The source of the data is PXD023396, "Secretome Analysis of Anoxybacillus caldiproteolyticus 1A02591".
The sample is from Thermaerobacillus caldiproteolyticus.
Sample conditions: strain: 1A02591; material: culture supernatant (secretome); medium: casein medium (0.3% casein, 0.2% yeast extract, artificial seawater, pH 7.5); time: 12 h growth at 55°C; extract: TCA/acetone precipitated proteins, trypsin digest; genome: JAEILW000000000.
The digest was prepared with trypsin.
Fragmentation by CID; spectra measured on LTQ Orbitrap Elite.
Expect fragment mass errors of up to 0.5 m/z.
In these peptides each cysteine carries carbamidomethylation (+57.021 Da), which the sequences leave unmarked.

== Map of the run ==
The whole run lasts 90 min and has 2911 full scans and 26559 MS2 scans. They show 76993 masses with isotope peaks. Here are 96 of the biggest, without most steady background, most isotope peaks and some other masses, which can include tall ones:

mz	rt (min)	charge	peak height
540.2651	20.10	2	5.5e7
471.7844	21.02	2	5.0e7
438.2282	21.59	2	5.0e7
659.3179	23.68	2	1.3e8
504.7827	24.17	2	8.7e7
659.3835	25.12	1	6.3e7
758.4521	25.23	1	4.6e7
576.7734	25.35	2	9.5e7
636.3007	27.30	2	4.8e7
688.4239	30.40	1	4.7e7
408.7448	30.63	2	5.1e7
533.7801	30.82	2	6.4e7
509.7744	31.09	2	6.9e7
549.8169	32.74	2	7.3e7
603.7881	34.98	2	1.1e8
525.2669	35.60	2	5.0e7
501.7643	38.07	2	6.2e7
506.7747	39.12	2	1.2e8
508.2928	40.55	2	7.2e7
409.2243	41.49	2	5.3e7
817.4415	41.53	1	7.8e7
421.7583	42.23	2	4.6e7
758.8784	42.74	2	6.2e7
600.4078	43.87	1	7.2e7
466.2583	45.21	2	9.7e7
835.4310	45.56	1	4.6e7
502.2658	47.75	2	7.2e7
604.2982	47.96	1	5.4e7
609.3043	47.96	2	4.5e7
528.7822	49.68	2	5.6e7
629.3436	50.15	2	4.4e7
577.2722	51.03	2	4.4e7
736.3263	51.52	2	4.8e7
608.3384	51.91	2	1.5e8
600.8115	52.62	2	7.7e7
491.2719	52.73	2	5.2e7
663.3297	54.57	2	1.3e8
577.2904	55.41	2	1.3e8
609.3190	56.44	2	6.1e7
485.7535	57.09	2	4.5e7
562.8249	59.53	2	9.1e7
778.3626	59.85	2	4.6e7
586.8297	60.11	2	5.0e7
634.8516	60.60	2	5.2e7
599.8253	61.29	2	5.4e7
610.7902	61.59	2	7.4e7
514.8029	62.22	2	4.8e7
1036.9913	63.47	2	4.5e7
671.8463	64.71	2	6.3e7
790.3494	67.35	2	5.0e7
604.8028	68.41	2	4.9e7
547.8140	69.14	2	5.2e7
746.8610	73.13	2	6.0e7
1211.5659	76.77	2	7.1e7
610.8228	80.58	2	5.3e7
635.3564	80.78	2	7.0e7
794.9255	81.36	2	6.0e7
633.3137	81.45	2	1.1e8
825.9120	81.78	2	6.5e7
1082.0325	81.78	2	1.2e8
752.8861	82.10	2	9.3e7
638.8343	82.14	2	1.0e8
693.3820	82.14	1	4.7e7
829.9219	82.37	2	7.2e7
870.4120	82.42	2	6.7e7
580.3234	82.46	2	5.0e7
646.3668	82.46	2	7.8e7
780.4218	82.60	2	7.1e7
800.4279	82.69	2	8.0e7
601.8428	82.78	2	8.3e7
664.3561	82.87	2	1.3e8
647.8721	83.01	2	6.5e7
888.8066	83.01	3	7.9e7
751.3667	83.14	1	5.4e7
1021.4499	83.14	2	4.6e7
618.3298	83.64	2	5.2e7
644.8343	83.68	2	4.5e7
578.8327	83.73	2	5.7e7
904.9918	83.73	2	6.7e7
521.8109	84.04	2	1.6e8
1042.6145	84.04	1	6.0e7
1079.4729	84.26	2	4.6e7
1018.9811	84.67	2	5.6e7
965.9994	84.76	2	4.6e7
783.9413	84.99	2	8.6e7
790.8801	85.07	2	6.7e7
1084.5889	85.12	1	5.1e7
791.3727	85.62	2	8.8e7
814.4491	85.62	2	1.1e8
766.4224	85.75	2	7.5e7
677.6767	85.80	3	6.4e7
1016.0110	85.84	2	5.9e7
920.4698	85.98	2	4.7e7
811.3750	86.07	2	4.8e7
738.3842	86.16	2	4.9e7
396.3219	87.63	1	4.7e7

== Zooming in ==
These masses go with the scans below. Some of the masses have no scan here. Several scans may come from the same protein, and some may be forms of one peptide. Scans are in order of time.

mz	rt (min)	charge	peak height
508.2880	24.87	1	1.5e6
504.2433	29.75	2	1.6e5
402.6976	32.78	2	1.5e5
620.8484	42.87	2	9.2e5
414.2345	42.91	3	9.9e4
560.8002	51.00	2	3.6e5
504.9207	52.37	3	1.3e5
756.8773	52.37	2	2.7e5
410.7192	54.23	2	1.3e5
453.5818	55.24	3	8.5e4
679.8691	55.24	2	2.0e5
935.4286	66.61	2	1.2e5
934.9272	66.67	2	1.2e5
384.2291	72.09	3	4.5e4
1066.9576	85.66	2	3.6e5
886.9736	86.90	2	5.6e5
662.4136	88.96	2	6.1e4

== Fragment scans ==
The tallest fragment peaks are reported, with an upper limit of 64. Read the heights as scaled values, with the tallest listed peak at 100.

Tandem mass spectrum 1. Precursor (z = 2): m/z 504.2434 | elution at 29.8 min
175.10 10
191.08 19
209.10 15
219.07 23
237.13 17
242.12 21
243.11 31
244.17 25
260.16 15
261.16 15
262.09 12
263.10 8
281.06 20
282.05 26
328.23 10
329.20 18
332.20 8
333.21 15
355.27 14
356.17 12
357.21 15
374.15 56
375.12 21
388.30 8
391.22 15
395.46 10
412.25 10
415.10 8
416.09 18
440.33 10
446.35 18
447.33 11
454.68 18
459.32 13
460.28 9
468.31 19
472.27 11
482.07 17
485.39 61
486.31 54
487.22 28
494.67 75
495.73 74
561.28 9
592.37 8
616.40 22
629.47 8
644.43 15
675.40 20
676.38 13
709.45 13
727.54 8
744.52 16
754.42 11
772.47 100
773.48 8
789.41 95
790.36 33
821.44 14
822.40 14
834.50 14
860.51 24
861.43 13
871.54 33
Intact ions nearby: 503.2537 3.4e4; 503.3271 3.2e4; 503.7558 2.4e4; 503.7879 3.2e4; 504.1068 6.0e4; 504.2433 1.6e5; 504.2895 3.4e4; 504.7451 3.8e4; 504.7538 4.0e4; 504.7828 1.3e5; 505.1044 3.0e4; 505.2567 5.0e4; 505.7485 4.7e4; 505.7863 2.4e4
Best match: FANNDGLEK
Probability correct: 0.90
Lower-ranked matches: none
Source protein: Flagellar hook protein FlgE (HNR31_000757, A0A7V9Z4N1, Thermaerobacillus caldiproteolyticus)
Fragment matches:
m/z 191.08: a2
m/z 219.07: b2
m/z 333.21: b3
m/z 395.46: y7^2
m/z 446.35: y4
m/z 561.28: y5
m/z 675.40: y6
m/z 789.41: y7
m/z 790.36: y7 isotope
m/z 860.51: y8

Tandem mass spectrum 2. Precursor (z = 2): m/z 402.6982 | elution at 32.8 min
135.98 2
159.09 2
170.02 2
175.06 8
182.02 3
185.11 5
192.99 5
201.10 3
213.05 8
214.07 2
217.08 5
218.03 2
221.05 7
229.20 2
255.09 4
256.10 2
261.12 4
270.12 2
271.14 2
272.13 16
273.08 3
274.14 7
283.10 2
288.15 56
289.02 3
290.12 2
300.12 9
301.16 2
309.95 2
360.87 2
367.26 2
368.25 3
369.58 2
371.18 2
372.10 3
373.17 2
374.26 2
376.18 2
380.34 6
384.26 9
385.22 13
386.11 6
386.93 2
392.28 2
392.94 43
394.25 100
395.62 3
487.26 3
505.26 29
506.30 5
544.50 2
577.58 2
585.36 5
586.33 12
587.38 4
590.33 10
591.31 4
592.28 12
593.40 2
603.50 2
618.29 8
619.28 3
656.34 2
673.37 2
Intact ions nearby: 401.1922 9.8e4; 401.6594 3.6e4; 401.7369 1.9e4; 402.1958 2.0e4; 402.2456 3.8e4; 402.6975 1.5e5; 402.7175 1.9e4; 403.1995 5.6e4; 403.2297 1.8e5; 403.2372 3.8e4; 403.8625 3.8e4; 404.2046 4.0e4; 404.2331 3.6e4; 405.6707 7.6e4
Best match: WIEDGGK
Probability correct: 0.50
Lower-ranked matches: none
Source protein: Uncharacterized protein (HNR31_003000, A0A7W0C019, Thermaerobacillus caldiproteolyticus), if the peptide is right
Fragment matches:
m/z 261.12: y3
m/z 272.13: a2
m/z 300.12: b2
m/z 487.26: y5-H2O
m/z 505.26: y5
m/z 506.30: y5 isotope
m/z 618.29: y6
m/z 619.28: y6 isotope

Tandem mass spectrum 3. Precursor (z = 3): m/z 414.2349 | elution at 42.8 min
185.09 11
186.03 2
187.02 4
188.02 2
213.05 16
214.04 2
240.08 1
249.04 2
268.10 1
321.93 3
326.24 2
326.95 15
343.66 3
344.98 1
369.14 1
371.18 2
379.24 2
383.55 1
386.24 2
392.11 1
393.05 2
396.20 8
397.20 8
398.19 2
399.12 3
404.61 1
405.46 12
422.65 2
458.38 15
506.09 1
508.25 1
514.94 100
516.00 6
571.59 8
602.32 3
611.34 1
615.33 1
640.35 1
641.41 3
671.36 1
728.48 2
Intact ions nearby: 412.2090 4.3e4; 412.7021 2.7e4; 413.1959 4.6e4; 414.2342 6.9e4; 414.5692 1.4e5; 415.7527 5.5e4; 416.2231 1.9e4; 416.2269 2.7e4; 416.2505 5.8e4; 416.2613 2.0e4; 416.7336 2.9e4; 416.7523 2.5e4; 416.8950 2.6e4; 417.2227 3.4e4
Best match: VLIASDSHGLTK
Probability correct: 0.99
Lower-ranked matches: none
Source protein: Phosphoesterase (HNR31_000454, A0A7V9Z444, Thermaerobacillus caldiproteolyticus)
Fragment matches:
m/z 185.09: a2
m/z 213.05: b2
m/z 321.93: y6^2
m/z 326.24: b3
m/z 397.20: b4
m/z 398.19: b4 isotope
m/z 458.38: y9^2
m/z 514.94: y10^2
m/z 571.59: y11^2

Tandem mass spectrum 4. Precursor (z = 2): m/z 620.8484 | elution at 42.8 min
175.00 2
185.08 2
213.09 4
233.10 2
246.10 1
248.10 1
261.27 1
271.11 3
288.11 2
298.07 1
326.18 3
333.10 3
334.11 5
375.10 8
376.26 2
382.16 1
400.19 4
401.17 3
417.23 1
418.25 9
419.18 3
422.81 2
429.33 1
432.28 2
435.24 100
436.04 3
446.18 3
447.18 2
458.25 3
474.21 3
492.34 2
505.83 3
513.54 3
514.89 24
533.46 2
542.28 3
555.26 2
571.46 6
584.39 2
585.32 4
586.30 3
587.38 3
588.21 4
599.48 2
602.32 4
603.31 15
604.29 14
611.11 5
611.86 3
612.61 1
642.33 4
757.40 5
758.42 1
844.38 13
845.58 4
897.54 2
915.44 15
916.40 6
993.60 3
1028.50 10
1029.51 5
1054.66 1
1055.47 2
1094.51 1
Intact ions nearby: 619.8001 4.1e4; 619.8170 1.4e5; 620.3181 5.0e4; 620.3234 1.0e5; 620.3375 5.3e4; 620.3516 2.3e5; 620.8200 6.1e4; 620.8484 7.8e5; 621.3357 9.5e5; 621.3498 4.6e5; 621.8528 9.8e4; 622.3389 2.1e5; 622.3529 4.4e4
The same neutral mass as scan 3, in a different charge state and at about the same time. The peaks in common include that scan's b2, b3, y9^2 and y10^2.
Best match: VLIASDSHGLTK
Probability correct: 0.99
Lower-ranked matches: none
Source protein: Phosphoesterase (HNR31_000454, A0A7V9Z444, Thermaerobacillus caldiproteolyticus)
Fragment matches:
m/z 213.09: b2
m/z 248.10: y2
m/z 326.18: b3
m/z 400.19: y4-H2O
m/z 418.25: y4
m/z 419.18: y4 isotope
m/z 422.81: y8^2
m/z 458.25: y9^2
m/z 514.89: y10^2
m/z 555.26: y5
m/z 611.86: prec-H2O^2
m/z 642.33: y6
m/z 757.40: y7
m/z 758.42: y7 isotope
m/z 844.38: y8
m/z 915.44: y9
m/z 916.40: y9 isotope
m/z 993.60: b10
m/z 1028.50: y10
m/z 1029.51: y10 isotope

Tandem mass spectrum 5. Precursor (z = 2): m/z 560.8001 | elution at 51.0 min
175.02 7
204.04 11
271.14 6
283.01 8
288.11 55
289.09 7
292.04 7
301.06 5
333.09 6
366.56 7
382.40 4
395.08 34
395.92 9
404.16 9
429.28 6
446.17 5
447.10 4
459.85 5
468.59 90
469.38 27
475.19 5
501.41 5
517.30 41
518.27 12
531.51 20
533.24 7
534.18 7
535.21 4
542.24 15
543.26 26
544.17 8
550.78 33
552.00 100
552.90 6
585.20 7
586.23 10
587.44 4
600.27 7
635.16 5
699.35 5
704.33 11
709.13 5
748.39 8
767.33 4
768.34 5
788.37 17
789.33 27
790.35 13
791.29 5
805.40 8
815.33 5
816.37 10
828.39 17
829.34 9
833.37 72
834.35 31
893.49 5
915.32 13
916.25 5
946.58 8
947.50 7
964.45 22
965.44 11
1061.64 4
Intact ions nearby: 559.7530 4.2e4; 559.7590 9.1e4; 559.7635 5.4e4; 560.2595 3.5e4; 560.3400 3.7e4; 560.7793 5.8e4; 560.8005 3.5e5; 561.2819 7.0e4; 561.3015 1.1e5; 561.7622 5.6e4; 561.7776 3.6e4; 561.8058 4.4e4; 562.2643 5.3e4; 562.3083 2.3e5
Best match: RPYMGVELR
Probability correct: 0.50
Lower-ranked matches: none
Source protein: Serine protease Do (HNR31_001130, A0A7W0BYA1, Thermaerobacillus caldiproteolyticus), if the peptide is right
Fragment matches:
m/z 175.02: y1
m/z 271.14: y2-NH3
m/z 288.11: y2
m/z 552.00: prec-H2O^2
m/z 704.33: y6 or b6
m/z 805.40: a7
m/z 815.33: b7-H2O
m/z 816.37: b7-NH3
m/z 833.37: b7
m/z 834.35: b7 isotope
m/z 946.58: b8
m/z 964.45: y8
m/z 965.44: y8 isotope

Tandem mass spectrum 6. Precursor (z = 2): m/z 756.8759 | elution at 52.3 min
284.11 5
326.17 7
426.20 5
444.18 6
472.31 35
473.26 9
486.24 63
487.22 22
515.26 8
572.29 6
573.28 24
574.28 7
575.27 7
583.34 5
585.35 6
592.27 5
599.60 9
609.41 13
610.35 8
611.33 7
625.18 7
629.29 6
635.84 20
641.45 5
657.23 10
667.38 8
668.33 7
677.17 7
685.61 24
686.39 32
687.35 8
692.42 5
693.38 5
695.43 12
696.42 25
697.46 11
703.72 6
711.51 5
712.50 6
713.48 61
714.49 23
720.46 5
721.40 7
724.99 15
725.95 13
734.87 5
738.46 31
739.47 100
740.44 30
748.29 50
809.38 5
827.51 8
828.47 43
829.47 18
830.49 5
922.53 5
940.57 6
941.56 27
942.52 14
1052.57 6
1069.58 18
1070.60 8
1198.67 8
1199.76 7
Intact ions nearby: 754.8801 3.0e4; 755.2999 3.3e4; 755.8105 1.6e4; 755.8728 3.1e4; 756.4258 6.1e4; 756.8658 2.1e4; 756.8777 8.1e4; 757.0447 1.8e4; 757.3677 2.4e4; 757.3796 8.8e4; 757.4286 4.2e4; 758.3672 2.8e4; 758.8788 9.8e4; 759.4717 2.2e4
Best match: AATAEQLAALCEHK
Probability correct: 0.99
Lower-ranked matches: none
Source protein: Dihydrofolate synthase/folylpolyglutamate synthase (HNR31_000428, A0A7V9Z461, Thermaerobacillus caldiproteolyticus)
Fragment matches:
m/z 284.11: y2
m/z 426.20: b5-H2O
m/z 444.18: b5
m/z 572.29: b6
m/z 573.28: y4
m/z 574.28: y4 isotope
m/z 667.38: b7-H2O
m/z 686.39: y5
m/z 687.35: y5 isotope
m/z 721.40: y13^2
m/z 738.46: b8-H2O
m/z 739.47: b8-NH3 or y6-H2O
m/z 748.29: prec-H2O^2
m/z 809.38: b9-H2O
m/z 827.51: b9
m/z 828.47: y7
m/z 829.47: y7 isotope
m/z 922.53: b10-H2O
m/z 940.57: b10
m/z 941.56: y8
m/z 942.52: y8 isotope
m/z 1052.57: y9-NH3
m/z 1069.58: y9
m/z 1070.60: y9 isotope
m/z 1198.67: y10
m/z 1199.76: y10 isotope

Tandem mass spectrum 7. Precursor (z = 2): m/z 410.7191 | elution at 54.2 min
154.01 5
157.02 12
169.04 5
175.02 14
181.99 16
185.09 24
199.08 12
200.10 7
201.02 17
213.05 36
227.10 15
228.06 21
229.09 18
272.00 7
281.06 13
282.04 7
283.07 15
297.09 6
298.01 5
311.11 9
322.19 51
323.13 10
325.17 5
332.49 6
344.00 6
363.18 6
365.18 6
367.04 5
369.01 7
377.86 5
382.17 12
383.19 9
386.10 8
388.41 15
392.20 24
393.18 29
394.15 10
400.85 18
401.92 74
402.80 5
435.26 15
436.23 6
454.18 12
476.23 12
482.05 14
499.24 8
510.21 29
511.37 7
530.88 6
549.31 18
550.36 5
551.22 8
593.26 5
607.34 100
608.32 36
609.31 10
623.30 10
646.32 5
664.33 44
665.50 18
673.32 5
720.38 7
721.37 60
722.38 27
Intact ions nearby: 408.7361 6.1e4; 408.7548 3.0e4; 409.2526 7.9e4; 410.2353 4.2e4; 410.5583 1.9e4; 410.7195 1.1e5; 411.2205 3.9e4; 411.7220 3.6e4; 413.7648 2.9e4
Best match: VGDNLFR
Probability correct: 0.99
Lower-ranked matches: none
Source protein: Flagellar hook protein FlgE (HNR31_000757, A0A7V9Z4N1, Thermaerobacillus caldiproteolyticus)
Fragment matches:
m/z 157.02: b2
m/z 175.02: y1
m/z 272.00: b3
m/z 322.19: y2
m/z 386.10: b4
m/z 401.92: prec-H2O^2
m/z 435.26: y3
m/z 436.23: y3 isotope
m/z 499.24: b5
m/z 549.31: y4
m/z 550.36: y4 isotope
m/z 664.33: y5
m/z 665.50: y5 isotope
m/z 721.37: y6
m/z 722.38: y6 isotope

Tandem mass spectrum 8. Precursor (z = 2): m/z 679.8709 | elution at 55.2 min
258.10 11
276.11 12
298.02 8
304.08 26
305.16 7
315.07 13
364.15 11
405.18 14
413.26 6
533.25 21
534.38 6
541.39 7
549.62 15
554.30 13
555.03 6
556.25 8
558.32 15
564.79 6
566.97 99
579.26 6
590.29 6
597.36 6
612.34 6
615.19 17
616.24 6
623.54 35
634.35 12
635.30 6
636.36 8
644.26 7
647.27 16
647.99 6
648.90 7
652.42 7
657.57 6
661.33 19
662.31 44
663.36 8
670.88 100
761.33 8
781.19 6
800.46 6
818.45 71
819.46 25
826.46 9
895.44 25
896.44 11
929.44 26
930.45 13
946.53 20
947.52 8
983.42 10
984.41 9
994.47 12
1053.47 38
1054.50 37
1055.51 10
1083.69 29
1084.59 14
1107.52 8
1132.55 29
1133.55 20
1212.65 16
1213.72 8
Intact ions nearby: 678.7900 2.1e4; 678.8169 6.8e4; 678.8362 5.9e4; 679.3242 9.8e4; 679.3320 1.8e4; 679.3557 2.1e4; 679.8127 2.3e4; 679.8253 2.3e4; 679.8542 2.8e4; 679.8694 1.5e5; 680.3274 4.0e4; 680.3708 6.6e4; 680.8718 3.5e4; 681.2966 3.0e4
Best match: ILWQGVEKEEK
Probability correct: 0.99
Lower-ranked matches: none
Source protein: RNA 2',3'-cyclic phosphodiesterase (HNR31_000613, A0A7W0BWU4, Thermaerobacillus caldiproteolyticus)
Fragment matches:
m/z 258.10: y2-H2O
m/z 276.11: y2
m/z 405.18: y3
m/z 413.26: b3
m/z 533.25: y4
m/z 534.38: y4 isotope
m/z 541.39: b4
m/z 566.97: y9^2
m/z 623.54: y10^2
m/z 644.26: y5-H2O
m/z 662.31: y5
m/z 663.36: y5 isotope
m/z 670.88: prec-H2O^2
m/z 761.33: y6
m/z 800.46: y7-H2O
m/z 818.45: y7
m/z 819.46: y7 isotope
m/z 826.46: b7
m/z 929.44: y8-NH3
m/z 930.45: y8-NH3 isotope
m/z 946.53: y8
m/z 947.52: y8 isotope
m/z 1083.69: b9
m/z 1084.59: b9 isotope
m/z 1132.55: y9
m/z 1133.55: y9 isotope
m/z 1212.65: b10
m/z 1213.72: b10 isotope

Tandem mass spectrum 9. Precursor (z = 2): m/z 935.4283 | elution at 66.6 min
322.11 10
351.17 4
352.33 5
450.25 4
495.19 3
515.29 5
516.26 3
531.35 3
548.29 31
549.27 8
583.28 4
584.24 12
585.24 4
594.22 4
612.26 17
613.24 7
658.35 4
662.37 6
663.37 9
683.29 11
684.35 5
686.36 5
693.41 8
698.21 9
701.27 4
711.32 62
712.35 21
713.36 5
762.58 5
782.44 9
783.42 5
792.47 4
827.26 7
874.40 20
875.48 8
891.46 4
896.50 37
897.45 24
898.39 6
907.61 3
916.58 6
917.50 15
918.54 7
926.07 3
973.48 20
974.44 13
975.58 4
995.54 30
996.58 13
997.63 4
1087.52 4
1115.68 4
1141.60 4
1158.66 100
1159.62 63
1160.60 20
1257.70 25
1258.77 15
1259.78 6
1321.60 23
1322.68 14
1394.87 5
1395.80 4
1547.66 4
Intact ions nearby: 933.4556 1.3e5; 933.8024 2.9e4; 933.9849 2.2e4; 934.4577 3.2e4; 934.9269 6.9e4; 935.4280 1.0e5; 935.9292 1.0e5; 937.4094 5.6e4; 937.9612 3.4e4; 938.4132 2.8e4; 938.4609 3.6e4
Best match: SEEEHVYVNAYPEFR with an M+1 precursor
Probability correct: 0.99
Lower-ranked matches: none
Source protein: Hydrolase Cof (HNR31_000924, A0A7V9Z511, Thermaerobacillus caldiproteolyticus)
Fragment matches:
m/z 322.11: y2
m/z 531.35: y4-NH3
m/z 548.29: y4
m/z 549.27: y4 isotope
m/z 584.24: a5
m/z 594.22: b5-H2O
m/z 612.26: b5
m/z 613.24: b5 isotope
m/z 683.29: a6
m/z 693.41: y5-H2O or b6-H2O
m/z 698.21: y11^2
m/z 711.32: b6 or y5
m/z 762.58: y12^2
m/z 782.44: y6
m/z 783.42: y6 isotope
m/z 874.40: b7
m/z 875.48: b7 isotope
m/z 891.46: y14^2
m/z 896.50: y7
m/z 897.45: y7 isotope
m/z 926.07: prec-H2O^2
m/z 973.48: b8
m/z 974.44: b8 isotope
m/z 995.54: y8
m/z 996.58: y8 isotope
m/z 1087.52: b9
m/z 1158.66: y9
m/z 1159.62: y9 isotope
m/z 1257.70: y10
m/z 1258.77: y10 isotope
m/z 1321.60: b11
m/z 1322.68: b11 isotope
m/z 1394.87: y11
m/z 1395.80: y11 isotope
m/z 1547.66: b13

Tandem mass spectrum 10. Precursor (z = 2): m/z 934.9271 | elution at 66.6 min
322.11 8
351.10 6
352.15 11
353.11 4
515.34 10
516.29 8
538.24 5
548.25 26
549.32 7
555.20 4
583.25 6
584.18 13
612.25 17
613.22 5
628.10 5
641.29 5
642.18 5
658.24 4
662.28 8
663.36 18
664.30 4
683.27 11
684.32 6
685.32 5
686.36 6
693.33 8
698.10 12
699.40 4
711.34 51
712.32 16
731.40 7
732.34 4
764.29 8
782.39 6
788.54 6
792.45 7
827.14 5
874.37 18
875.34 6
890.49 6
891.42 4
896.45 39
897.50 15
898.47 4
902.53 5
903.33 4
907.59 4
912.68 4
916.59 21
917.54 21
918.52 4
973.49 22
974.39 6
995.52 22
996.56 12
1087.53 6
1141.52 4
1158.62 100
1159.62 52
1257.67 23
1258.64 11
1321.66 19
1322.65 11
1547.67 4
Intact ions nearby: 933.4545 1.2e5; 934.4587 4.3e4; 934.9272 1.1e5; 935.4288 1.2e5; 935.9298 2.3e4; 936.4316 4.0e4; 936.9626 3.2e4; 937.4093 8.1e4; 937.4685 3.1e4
Best match: SEEEHVYVNAYPEFR
Probability correct: 0.99
Lower-ranked matches: none
Source protein: Hydrolase Cof (HNR31_000924, A0A7V9Z511, Thermaerobacillus caldiproteolyticus)
Fragment matches:
m/z 322.11: y2
m/z 548.25: y4
m/z 549.32: y4 isotope
m/z 584.18: a5
m/z 612.25: b5
m/z 613.22: b5 isotope
m/z 683.27: a6
m/z 693.33: b6-H2O or y5-H2O
m/z 698.10: y11^2
m/z 711.34: y5 or b6
m/z 782.39: y6
m/z 827.14: y13^2
m/z 874.37: b7
m/z 875.34: b7 isotope
m/z 896.45: y7
m/z 897.50: y7 isotope
m/z 973.49: b8
m/z 974.39: b8 isotope
m/z 995.52: y8
m/z 996.56: y8 isotope
m/z 1087.53: b9
m/z 1158.62: y9
m/z 1159.62: y9 isotope
m/z 1257.67: y10
m/z 1258.64: y10 isotope
m/z 1321.66: b11
m/z 1322.65: b11 isotope
m/z 1547.67: b13

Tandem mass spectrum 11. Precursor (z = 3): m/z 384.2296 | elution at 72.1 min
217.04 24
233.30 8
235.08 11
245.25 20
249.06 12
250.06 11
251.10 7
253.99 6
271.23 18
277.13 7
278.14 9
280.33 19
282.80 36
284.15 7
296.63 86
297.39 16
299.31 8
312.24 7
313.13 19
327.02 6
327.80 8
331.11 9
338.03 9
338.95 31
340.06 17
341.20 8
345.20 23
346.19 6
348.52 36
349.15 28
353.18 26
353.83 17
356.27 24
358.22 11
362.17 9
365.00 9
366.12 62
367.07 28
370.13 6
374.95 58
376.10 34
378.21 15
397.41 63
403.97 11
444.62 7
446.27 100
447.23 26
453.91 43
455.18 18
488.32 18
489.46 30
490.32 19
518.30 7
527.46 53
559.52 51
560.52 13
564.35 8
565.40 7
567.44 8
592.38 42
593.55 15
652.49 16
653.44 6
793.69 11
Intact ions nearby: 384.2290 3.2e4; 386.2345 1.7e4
Best match: PFIPHITVAR
Probability correct: 0.99
Lower-ranked matches: none
Source protein: RNA 2',3'-cyclic phosphodiesterase (HNR31_000613, A0A7W0BWU4, Thermaerobacillus caldiproteolyticus)
Fragment matches:
m/z 245.25: b2
m/z 280.33: y5^2
m/z 296.63: b5^2
m/z 345.20: y3
m/z 348.52: y6^2
m/z 353.18: b6^2
m/z 358.22: b3
m/z 397.41: y7^2
m/z 403.97: b7^2
m/z 446.27: y4
m/z 447.23: y4 isotope
m/z 455.18: b4
m/z 527.46: y9^2
m/z 559.52: y5
m/z 560.52: y5 isotope
m/z 592.38: b5
m/z 593.55: b5 isotope
m/z 793.69: y7

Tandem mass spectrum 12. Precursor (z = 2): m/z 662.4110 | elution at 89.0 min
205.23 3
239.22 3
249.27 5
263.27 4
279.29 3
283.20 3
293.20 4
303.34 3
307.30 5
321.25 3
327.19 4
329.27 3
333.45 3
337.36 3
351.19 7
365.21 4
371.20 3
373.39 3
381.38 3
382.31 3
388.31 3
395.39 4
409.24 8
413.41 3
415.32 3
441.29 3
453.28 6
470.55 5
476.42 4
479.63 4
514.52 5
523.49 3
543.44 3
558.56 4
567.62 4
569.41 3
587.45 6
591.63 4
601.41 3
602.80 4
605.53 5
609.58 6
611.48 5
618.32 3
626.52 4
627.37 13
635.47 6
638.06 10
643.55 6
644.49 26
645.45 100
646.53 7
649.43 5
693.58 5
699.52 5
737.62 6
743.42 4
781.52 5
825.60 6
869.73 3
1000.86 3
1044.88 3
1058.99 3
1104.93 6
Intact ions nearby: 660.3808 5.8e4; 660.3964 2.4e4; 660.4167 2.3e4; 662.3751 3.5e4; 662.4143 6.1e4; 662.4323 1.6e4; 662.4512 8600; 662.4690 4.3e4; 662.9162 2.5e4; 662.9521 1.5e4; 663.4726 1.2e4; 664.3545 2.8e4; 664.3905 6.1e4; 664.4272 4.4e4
Best match: no confident match

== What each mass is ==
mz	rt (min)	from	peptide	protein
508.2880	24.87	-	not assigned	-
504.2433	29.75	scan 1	FANNDGLEK	Flagellar hook protein FlgE (A0A7V9Z4N1)
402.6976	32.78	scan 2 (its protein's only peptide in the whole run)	WIEDGGK (only a guess)	Uncharacterized protein (A0A7W0C019), if the peptide is right (rests on one peptide)
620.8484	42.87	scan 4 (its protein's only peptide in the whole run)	VLIASDSHGLTK	Phosphoesterase (A0A7V9Z444) (rests on one peptide)
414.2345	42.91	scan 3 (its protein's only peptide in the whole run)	VLIASDSHGLTK	Phosphoesterase (A0A7V9Z444) (rests on one peptide)
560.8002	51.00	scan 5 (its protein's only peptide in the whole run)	RPYMGVELR (uncertain)	Serine protease Do (A0A7W0BYA1), if the peptide is right (rests on one peptide)
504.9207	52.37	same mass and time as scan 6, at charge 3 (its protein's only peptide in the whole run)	AATAEQLAALCEHK	Dihydrofolate synthase/folylpolyglutamate synthase (A0A7V9Z461) (rests on one peptide)
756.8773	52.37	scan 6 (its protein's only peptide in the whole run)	AATAEQLAALCEHK	Dihydrofolate synthase/folylpolyglutamate synthase (A0A7V9Z461) (rests on one peptide)
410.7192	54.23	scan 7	VGDNLFR	Flagellar hook protein FlgE (A0A7V9Z4N1)
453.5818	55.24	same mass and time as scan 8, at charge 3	ILWQGVEKEEK	RNA 2',3'-cyclic phosphodiesterase (A0A7W0BWU4)
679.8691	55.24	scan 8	ILWQGVEKEEK	RNA 2',3'-cyclic phosphodiesterase (A0A7W0BWU4)
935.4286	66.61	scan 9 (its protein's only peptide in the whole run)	SEEEHVYVNAYPEFR with an M+1 precursor	Hydrolase Cof (A0A7V9Z511) (rests on one peptide)
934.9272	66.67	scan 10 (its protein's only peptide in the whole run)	SEEEHVYVNAYPEFR	Hydrolase Cof (A0A7V9Z511) (rests on one peptide)
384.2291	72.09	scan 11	PFIPHITVAR	RNA 2',3'-cyclic phosphodiesterase (A0A7W0BWU4)
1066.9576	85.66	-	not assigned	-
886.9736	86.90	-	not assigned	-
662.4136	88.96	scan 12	not assigned	-

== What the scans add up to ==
- Scans 1 and 7: 2 peptides of Flagellar hook protein FlgE (HNR31_000757, A0A7V9Z4N1, Thermaerobacillus caldiproteolyticus). These scans cover residues 181-196 of its 265 residues.
- Scans 8 and 11: 2 peptides of RNA 2',3'-cyclic phosphodiesterase (HNR31_000613, A0A7W0BWU4, Thermaerobacillus caldiproteolyticus). These scans cover residues 92-102 and 125-134 of its 190 residues.